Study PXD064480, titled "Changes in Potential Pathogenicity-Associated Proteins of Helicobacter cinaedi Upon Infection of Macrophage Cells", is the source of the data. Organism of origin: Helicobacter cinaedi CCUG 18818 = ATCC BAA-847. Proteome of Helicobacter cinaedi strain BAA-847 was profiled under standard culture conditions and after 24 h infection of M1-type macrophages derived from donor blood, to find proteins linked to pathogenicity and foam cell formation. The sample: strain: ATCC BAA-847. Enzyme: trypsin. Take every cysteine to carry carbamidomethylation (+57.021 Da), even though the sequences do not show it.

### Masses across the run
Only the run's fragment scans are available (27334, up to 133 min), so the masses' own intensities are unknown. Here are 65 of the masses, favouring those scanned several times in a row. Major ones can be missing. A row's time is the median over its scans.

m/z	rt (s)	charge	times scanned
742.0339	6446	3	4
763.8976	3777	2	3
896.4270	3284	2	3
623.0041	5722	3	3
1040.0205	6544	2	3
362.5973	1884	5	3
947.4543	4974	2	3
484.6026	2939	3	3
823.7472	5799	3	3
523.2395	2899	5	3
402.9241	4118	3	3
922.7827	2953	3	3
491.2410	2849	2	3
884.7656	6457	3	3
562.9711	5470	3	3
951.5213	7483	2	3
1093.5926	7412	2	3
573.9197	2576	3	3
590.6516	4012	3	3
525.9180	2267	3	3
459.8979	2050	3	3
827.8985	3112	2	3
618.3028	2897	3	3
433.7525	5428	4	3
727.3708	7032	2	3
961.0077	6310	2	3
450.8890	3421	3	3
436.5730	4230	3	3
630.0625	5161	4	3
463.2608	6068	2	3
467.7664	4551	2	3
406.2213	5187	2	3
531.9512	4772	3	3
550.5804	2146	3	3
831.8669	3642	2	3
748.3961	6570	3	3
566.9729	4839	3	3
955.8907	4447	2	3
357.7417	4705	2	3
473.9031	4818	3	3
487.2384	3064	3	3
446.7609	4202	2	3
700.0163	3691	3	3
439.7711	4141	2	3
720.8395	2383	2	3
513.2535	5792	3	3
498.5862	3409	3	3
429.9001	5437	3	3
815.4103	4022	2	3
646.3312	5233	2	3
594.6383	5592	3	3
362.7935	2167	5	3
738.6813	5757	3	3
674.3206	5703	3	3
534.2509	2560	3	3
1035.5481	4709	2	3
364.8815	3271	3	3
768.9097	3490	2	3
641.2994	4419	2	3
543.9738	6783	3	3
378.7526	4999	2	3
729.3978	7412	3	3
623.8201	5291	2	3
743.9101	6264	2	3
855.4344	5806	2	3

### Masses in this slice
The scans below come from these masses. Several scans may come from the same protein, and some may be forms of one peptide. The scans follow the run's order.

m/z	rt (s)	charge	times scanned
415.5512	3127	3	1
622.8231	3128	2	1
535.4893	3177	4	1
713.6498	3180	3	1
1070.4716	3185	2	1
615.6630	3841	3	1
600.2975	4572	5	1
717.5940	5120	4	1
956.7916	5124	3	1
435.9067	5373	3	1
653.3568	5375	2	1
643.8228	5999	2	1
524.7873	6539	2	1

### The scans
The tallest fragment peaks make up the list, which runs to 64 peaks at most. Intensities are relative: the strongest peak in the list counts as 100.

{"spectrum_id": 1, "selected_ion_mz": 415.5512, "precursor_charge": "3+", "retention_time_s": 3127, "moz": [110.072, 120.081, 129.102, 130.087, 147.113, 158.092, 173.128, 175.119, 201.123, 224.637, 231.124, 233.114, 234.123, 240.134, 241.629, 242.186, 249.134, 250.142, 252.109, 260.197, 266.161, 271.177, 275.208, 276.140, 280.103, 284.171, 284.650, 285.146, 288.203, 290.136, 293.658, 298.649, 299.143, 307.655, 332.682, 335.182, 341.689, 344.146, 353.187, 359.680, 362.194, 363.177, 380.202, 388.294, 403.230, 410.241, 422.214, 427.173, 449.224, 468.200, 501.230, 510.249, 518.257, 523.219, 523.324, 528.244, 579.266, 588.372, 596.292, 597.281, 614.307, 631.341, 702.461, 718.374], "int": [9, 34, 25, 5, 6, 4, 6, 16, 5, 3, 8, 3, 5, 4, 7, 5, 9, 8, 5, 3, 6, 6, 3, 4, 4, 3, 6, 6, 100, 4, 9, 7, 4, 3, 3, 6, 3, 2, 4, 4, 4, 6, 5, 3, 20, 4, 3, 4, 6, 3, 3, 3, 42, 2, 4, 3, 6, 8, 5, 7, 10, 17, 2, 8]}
Possible sequences: {"KHNFSIDDLR": "almost certain, 99%"}
Fragment matches:
175.12,y1
288.20,y2
403.23,y3
518.26,y4
631.34,y5
718.37,y6
266.16,b2
380.20,b3
614.31,b5
307.66,b5^2
158.09,y1-NH3
271.18,y2-NH3
501.23,y4-NH3
249.13,b2-NH3
362.19,b3-H2O
363.18,b3-NH3
510.25,b4-NH3
596.29,b5-H2O
597.28,b5-NH3
298.65,b5-H2O^2
299.14,b5-NH3^2
173.13,internal SI-CO
201.12,internal SI
252.11,internal HN
344.15,internal IDD
110.07,Imm-H
120.08,Imm-F

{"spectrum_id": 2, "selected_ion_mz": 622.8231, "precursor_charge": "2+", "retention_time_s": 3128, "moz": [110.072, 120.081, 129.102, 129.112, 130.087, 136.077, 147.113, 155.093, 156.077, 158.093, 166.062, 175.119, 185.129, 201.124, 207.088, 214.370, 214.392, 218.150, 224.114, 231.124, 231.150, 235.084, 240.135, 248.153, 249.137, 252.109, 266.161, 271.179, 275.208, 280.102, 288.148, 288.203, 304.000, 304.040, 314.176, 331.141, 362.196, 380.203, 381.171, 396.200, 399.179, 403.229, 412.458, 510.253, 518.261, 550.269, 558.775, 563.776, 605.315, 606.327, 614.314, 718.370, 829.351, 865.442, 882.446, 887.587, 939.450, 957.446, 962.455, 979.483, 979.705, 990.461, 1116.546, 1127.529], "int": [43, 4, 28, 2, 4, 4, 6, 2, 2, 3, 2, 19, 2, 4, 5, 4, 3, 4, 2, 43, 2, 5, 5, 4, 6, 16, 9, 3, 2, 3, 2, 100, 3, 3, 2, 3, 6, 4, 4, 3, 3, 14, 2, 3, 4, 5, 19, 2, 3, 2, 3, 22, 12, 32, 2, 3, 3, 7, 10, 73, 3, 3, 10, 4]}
Same neutral mass as scan 1, in a different charge state and at about the same time. The peaks in common include scan 1's b2, b3, y1, y2, y3, y4 and y6.
Possible sequences: {"KHNFSIDDLR": "almost certain, 99%"}
Fragment matches:
175.12,y1
288.20,y2
403.23,y3
518.26,y4
718.37,y6
865.44,y7
979.48,y8
1116.55,y9
558.78,y9^2
266.16,b2
380.20,b3
957.45,b8
158.09,y1-NH3
271.18,y2-NH3
962.46,y8-NH3
248.15,b2-H2O
249.14,b2-NH3
362.20,b3-H2O
201.12,internal SI
224.11,internal HN-CO
252.11,internal HN
399.18,internal HNF
110.07,Imm-H
120.08,Imm-F
129.11,Imm-R

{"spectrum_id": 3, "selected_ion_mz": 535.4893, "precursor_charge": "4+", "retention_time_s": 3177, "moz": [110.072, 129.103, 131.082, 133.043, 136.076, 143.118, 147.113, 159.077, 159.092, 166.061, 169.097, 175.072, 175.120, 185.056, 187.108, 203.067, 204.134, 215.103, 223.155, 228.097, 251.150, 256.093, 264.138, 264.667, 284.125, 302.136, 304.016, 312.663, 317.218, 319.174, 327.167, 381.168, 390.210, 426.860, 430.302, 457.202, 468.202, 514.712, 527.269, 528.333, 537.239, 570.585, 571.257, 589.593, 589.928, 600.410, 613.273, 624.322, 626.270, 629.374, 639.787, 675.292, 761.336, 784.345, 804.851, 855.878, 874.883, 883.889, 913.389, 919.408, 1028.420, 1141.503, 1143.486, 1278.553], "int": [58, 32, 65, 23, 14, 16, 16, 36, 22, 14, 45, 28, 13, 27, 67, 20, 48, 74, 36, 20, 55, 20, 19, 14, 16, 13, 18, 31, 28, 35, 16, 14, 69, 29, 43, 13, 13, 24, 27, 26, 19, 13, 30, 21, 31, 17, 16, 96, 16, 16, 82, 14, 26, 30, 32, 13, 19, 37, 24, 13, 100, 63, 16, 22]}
Possible sequences: {"VDSAGTSGWHIDECPHAGSR": "almost certain, 99%"}
Fragment matches:
175.12,y1
319.17,y3
390.21,y4
527.27,y5
264.14,y5^2
624.32,y6
312.66,y6^2
784.35,y7
913.39,y8
457.20,y8^2
1028.42,y9
514.71,y9^2
1141.50,y10
571.26,y10^2
381.17,y10^3
1278.55,y11
639.79,y11^2
426.86,y11^3
761.34,y13^2
804.85,y14^2
570.59,y15^3
883.89,y16^2
589.59,y16^3
919.41,y17^2
613.27,y17^3
215.10,b2
302.14,b3
675.29,b8
874.88,y16-H2O^2
284.13,b3-H2O
187.11,a2
131.08,internal SA-CO
159.08,internal SA
175.07,internal DS-CO
185.06,internal DS-H2O
203.07,internal DS
223.16,internal HI-CO
251.15,internal HI
468.20,internal SGWH
110.07,Imm-H
133.04,Imm-C(cam)
159.09,Imm-W
589.93,y16^3+i

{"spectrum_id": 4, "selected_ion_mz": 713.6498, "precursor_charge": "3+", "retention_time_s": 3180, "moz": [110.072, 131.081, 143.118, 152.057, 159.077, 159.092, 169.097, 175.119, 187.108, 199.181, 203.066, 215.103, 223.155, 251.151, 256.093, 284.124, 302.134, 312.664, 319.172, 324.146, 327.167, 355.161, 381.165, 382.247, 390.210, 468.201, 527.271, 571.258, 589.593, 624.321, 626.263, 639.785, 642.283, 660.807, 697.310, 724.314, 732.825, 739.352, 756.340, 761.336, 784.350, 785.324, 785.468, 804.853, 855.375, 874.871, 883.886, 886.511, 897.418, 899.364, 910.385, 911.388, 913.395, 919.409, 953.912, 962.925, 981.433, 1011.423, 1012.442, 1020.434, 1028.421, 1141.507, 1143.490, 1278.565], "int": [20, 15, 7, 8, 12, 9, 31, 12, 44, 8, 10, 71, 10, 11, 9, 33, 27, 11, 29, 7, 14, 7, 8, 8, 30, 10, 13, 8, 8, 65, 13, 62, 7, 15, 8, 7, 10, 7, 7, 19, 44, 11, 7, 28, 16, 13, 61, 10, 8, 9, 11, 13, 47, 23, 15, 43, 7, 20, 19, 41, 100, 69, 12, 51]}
Same neutral mass as scan 3, at another charge and at about the same time. The peaks in common include that scan's y10, y10^2, y11, y11^2, y13^2, y14^2, y16^2 and y17^2.
Possible sequences: {"VDSAGTSGWHIDECPHAGSR": "almost certain, 99%"}
Fragment matches:
175.12,y1
319.17,y3
390.21,y4
527.27,y5
624.32,y6
312.66,y6^2
784.35,y7
913.40,y8
1028.42,y9
1141.51,y10
571.26,y10^2
1278.57,y11
639.79,y11^2
732.83,y12^2
761.34,y13^2
804.85,y14^2
855.38,y15^2
883.89,y16^2
919.41,y17^2
962.93,y18^2
642.28,y18^3
1020.43,y19^2
215.10,b2
302.13,b3
724.31,y12-NH3^2
953.91,y18-H2O^2
1011.42,y19-H2O^2
284.12,b3-H2O
355.16,b4-H2O
187.11,a2
131.08,internal SA-CO
159.08,internal SA
203.07,internal DS
223.16,internal HI-CO
251.15,internal HI
324.15,internal WH
381.17,internal GWH
468.20,internal SGWH
110.07,Imm-H
159.09,Imm-W

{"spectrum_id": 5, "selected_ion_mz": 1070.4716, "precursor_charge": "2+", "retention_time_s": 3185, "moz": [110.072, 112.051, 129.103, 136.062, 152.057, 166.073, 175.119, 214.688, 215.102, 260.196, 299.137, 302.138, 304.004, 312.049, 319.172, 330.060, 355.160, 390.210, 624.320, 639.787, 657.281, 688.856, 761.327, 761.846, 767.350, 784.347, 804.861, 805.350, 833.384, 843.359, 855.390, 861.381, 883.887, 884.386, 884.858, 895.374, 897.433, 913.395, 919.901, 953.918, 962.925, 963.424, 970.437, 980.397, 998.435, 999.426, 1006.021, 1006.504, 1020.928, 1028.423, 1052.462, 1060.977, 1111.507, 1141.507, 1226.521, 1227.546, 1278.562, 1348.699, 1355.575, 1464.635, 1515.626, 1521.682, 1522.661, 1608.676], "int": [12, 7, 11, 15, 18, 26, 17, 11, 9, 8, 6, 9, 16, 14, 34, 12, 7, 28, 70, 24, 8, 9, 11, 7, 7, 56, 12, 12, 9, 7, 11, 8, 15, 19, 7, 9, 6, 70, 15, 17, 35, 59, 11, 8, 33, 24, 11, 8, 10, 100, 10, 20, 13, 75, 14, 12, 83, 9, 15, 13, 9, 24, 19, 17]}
Possible sequences: {"VDSAGTSGWHIDECPHAGSR at M+1": "almost certain, 99%"}
Fragment matches:
175.12,y1
319.17,y3
390.21,y4
624.32,y6
784.35,y7
913.40,y8
1028.42,y9
1141.51,y10
1278.56,y11
639.79,y11^2
1464.64,y12
1521.68,y13
761.33,y13^2
1608.68,y14
804.86,y14^2
855.39,y15^2
883.89,y16^2
962.93,y18^2
215.10,b2
302.14,b3
861.38,b9
998.44,b10
1111.51,b11
1226.52,b12
1355.58,b13
1515.63,b14
895.37,y8-H2O
953.92,y18-H2O^2
355.16,b4-H2O
657.28,b8-H2O
843.36,b9-H2O
833.38,a9
970.44,a10
1060.98,precursor-H2O^2
110.07,Imm-H
884.39,y16^2+i
963.42,y18^2+i

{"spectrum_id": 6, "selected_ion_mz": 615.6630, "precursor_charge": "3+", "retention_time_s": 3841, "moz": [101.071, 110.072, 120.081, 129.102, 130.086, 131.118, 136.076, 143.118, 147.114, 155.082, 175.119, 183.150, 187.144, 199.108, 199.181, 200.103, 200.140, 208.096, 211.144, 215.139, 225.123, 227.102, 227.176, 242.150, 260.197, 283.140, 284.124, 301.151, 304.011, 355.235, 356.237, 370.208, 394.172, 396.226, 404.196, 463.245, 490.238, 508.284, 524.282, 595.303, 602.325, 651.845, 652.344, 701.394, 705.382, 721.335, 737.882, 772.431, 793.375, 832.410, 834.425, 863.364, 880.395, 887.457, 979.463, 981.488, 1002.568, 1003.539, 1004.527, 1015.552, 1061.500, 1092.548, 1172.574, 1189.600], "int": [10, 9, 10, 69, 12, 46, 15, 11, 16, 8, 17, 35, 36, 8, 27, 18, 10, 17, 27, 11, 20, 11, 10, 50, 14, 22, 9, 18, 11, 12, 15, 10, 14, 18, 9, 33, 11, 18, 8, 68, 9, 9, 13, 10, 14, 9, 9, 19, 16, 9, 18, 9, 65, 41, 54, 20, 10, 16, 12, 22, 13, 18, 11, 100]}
Possible sequences: unidentified

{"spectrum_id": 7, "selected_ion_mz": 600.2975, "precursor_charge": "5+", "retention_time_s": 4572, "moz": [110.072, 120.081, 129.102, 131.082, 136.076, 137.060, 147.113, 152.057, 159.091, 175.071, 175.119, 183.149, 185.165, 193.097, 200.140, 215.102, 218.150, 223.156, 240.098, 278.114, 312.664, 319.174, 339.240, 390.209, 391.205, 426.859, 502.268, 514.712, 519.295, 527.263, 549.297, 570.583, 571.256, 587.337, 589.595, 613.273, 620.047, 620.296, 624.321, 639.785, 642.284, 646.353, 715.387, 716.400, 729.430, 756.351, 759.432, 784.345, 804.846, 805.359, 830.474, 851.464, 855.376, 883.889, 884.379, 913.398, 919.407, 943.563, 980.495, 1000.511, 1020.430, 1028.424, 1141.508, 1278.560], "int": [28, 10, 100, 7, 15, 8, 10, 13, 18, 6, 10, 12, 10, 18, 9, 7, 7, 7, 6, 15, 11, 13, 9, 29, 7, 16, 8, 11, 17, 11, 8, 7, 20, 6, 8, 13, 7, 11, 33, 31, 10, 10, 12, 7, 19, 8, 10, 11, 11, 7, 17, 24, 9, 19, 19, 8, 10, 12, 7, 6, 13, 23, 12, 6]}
Possible sequences: {"KYNLPLKVDSAGTSGWHIDECPHAGSR at M+2": "almost certain, 99%"}
Fragment matches:
175.12,y1
319.17,y3
390.21,y4
527.26,y5
624.32,y6
312.66,y6^2
784.35,y7
913.40,y8
1028.42,y9
514.71,y9^2
1141.51,y10
571.26,y10^2
1278.56,y11
639.79,y11^2
426.86,y11^3
804.85,y14^2
855.38,y15^2
570.58,y15^3
883.89,y16^2
589.60,y16^3
919.41,y17^2
613.27,y17^3
642.28,y18^3
1020.43,y19^2
756.35,y21^3
519.30,b4
729.43,b6
502.27,b4-NH3
215.10,internal VD
278.11,internal YN
339.24,internal PLK
110.07,Imm-H
136.08,Imm-Y
159.09,Imm-W

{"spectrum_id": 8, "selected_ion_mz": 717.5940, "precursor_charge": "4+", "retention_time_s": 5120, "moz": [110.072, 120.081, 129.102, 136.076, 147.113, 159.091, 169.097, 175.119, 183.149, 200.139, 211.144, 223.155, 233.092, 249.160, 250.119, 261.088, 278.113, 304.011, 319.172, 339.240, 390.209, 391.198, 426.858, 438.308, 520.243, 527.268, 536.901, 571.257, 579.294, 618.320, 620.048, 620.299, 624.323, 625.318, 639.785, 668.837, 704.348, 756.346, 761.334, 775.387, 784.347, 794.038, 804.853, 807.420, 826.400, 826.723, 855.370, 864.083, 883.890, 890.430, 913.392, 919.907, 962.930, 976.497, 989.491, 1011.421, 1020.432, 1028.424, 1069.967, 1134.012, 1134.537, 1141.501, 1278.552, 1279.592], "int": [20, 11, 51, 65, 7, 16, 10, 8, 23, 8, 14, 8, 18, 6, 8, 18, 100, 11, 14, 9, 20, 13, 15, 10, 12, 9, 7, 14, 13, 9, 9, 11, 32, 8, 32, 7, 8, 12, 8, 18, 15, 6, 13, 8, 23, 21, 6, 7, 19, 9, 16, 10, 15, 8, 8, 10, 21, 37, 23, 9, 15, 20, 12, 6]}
Against scan 3, this peptide measures about 728.42 Da heavier. The peaks in common include that scan's y10, y10^2, y11, y11^2, y11^3, y13^2, y14^2 and y16^2.
Possible sequences: {"YNLPLKVDSAGTSGWHIDECPHAGSR": "almost certain, 99%"}
Fragment matches:
175.12,y1
319.17,y3
390.21,y4
527.27,y5
624.32,y6
784.35,y7
913.39,y8
1028.42,y9
1141.50,y10
571.26,y10^2
1278.55,y11
639.79,y11^2
426.86,y11^3
761.33,y13^2
804.85,y14^2
536.90,y14^3
855.37,y15^2
883.89,y16^2
962.93,y18^2
1020.43,y19^2
1069.97,y20^2
1134.01,y21^2
756.35,y21^3
794.04,y22^3
826.40,y23^3
620.05,y23^4
864.08,y24^3
278.11,b2
391.20,b3
826.72,b22^3
1011.42,y19-H2O^2
261.09,b2-NH3
250.12,a2
183.15,internal LP-CO
211.14,internal LP
339.24,internal PLK
438.31,internal PLKV
110.07,Imm-H
136.08,Imm-Y
159.09,Imm-W
620.30,y23^4+i

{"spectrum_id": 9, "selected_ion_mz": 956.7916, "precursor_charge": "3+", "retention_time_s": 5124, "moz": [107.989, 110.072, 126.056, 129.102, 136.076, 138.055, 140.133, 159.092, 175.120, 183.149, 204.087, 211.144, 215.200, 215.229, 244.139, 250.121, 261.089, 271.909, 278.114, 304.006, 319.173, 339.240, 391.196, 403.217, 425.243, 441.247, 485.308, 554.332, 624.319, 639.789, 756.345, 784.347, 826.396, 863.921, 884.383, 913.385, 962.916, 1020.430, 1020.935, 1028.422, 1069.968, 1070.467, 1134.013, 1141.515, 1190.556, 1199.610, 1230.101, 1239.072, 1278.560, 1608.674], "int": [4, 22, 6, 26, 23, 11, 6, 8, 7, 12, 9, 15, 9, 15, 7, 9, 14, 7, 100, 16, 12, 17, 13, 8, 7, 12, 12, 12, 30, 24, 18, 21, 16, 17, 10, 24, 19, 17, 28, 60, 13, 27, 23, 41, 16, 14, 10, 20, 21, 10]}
Possible sequences: {"YNLPLKVDSAGTSGWHIDECPHAGSR at M+1": "almost certain, 99%"}
Fragment matches:
175.12,y1
319.17,y3
624.32,y6
784.35,y7
913.39,y8
1028.42,y9
1141.52,y10
1278.56,y11
639.79,y11^2
1608.67,y14
962.92,y18^2
1020.43,y19^2
1069.97,y20^2
1134.01,y21^2
1190.56,y22^2
1239.07,y23^2
278.11,b2
391.20,b3
863.92,b16^2
244.14,y2-H2O
1230.10,y23-H2O^2
261.09,b2-NH3
250.12,a2
183.15,internal LP-CO
211.14,internal LP
339.24,internal PLK
110.07,Imm-H
136.08,Imm-Y
159.09,Imm-W
1020.94,y19^2+i
1070.47,y20^2+i

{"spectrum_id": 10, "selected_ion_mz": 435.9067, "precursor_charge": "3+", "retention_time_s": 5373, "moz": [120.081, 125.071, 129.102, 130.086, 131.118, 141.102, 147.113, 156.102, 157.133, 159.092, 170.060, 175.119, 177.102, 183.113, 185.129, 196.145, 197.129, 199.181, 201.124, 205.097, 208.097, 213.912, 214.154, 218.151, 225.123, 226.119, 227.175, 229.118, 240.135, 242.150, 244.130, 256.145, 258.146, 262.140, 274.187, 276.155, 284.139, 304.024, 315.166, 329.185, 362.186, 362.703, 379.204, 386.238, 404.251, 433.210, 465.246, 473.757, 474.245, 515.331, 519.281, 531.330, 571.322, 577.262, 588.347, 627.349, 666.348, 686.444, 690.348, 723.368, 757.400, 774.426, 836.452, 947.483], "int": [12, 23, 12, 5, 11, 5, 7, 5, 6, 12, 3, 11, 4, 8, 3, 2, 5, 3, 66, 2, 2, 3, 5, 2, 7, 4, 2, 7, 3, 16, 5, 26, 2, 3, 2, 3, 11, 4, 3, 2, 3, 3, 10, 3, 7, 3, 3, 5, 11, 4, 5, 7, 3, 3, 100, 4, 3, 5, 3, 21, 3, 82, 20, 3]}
Possible sequences: {"DLLQLGFDKEK": "almost certain, 99%"}
Fragment matches:
147.11,y1
276.16,y2
404.25,y3
519.28,y4
666.35,y5
723.37,y6
362.19,y6^2
836.45,y7
229.12,b2
129.10,y1-H2O
130.09,y1-NH3
258.15,y2-H2O
386.24,y3-H2O
947.48,y8-NH3
473.76,y8-H2O^2
474.25,y8-NH3^2
201.12,a2
433.21,internal LGFD
120.08,Imm-F

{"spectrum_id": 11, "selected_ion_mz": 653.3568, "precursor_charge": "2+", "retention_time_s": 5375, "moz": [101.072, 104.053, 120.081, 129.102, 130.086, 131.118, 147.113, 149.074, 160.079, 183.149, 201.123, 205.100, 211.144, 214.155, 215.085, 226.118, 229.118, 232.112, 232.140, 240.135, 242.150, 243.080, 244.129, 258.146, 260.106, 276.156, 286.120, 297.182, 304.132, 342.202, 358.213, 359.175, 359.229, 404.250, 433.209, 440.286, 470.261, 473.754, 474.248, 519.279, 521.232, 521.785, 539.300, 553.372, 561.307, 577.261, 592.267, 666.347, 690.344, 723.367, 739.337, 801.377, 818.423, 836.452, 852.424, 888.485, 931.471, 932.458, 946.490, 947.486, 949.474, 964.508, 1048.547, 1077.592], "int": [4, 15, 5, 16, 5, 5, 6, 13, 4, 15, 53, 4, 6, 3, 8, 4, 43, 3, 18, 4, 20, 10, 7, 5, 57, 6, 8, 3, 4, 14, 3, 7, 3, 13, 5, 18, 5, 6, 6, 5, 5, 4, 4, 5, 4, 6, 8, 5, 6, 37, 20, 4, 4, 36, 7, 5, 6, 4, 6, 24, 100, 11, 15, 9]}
The same neutral mass as scan 10, at another charge and at about the same time. Shared peaks include scan 10's b2, y1, y2, y3, y4, y5, y6 and y7.
Possible sequences: {"DLLQLGFDKEK": "almost certain, 99%"}
Fragment matches:
147.11,y1
276.16,y2
404.25,y3
519.28,y4
666.35,y5
723.37,y6
836.45,y7
964.51,y8
1077.59,y9
539.30,y9^2
229.12,b2
342.20,b3
470.26,b4
129.10,y1-H2O
130.09,y1-NH3
258.15,y2-H2O
947.49,y8-NH3
473.75,y8-H2O^2
474.25,y8-NH3^2
201.12,a2
433.21,internal LGFD
101.07,Imm-Q
120.08,Imm-F
Probable co-eluting peptide: MQVPIFASSDGR, 2+, precursor 654.32. Ions: y2 232.14, b2 260.11, b3 359.18, y5 521.23, y6 592.27, y7 739.34, y8 852.42, y9 949.47, y10 1048.55

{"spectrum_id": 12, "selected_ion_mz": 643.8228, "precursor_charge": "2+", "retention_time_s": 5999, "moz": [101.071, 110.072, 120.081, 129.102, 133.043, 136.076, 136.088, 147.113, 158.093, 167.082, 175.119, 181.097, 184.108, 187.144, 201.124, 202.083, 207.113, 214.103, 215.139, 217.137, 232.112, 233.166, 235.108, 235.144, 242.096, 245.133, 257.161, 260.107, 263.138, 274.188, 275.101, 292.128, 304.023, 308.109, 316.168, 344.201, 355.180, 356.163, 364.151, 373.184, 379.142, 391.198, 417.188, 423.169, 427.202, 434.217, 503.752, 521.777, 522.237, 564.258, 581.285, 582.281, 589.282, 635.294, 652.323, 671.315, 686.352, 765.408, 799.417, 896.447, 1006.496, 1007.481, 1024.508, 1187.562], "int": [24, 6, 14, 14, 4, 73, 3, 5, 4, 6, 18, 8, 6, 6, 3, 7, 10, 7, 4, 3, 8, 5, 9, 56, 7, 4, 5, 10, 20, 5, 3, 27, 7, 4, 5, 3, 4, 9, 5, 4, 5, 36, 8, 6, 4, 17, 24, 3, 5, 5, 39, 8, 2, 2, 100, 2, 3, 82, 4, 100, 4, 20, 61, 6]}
Possible sequences: {"VYQMIAFCVR": "almost certain, 99%"}
Fragment matches:
175.12,y1
274.19,y2
434.22,y3
581.29,y4
652.32,y5
765.41,y6
896.45,y7
1024.51,y8
1187.56,y9
263.14,b2
391.20,b3
522.24,b4
158.09,y1-NH3
257.16,y2-NH3
417.19,y3-NH3
564.26,y4-NH3
635.29,y5-NH3
1007.48,y8-NH3
373.18,b3-H2O
235.14,a2
217.14,internal MI-CO
232.11,internal QM-CO
245.13,internal MI
260.11,internal QM
292.13,internal YQ
316.17,internal MIA
379.14,internal AFC
423.17,internal YQM
101.07,Imm-Q
120.08,Imm-F
133.04,Imm-C(cam)
136.08,Imm-Y

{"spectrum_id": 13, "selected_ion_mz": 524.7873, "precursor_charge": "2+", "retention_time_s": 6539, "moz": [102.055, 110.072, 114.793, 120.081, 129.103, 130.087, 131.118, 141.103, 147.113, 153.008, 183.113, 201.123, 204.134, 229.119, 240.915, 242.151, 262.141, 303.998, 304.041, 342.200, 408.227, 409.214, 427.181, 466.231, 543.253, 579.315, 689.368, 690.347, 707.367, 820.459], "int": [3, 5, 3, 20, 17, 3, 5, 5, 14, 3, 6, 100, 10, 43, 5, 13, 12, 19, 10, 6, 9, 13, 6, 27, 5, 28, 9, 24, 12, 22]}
Relative to scan 10, this peptide measures about 257.14 Da lighter. The peaks in common include scan 10's b2 and y1. Moved by the same mass: that scan's y4 to 262.14 (y2 here), y5 to 409.21 (y3 here), y6 to 466.23 (y4 here), y7 to 579.32 (y5 here).
Possible sequences: {"DLLQLGFDK": "almost certain, 99%"}
Fragment matches:
147.11,y1
262.14,y2
409.21,y3
466.23,y4
579.32,y5
707.37,y6
820.46,y7
229.12,b2
342.20,b3
129.10,y1-H2O
130.09,y1-NH3
689.37,y6-H2O
690.35,y6-NH3
201.12,a2
242.15,internal LQ
120.08,Imm-F

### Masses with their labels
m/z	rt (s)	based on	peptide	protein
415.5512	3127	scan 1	KHNFSIDDLR	protein-tyrosine-phosphatase (A0AAI8MM96)
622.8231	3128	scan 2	KHNFSIDDLR	protein-tyrosine-phosphatase (A0AAI8MM96)
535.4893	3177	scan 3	VDSAGTSGWHIDECPHAGSR	protein-tyrosine-phosphatase (A0AAI8MM96)
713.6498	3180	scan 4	VDSAGTSGWHIDECPHAGSR	protein-tyrosine-phosphatase (A0AAI8MM96)
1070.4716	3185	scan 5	VDSAGTSGWHIDECPHAGSR at M+1	protein-tyrosine-phosphatase (A0AAI8MM96)
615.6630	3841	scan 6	unassigned	-
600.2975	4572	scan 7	KYNLPLKVDSAGTSGWHIDECPHAGSR at M+2	protein-tyrosine-phosphatase (A0AAI8MM96)
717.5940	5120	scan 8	YNLPLKVDSAGTSGWHIDECPHAGSR	protein-tyrosine-phosphatase (A0AAI8MM96)
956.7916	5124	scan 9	YNLPLKVDSAGTSGWHIDECPHAGSR at M+1	protein-tyrosine-phosphatase (A0AAI8MM96)
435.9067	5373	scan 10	DLLQLGFDKEK	protein-tyrosine-phosphatase (A0AAI8MM96)
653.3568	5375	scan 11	DLLQLGFDKEK	protein-tyrosine-phosphatase (A0AAI8MM96)
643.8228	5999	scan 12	VYQMIAFCVR	protein-tyrosine-phosphatase (A0AAI8MM96)
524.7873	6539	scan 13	DLLQLGFDK	protein-tyrosine-phosphatase (A0AAI8MM96)

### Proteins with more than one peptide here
- Scans 1, 2, 3, 4, 5, 7, 8, 9, 10, 11, 12 and 13: 7 peptides of protein-tyrosine-phosphatase (HCBAA847_0976, A0AAI8MM96). These scans cover residues 31-57, 62-71, 96-106 and 135-144 of its 168 residues.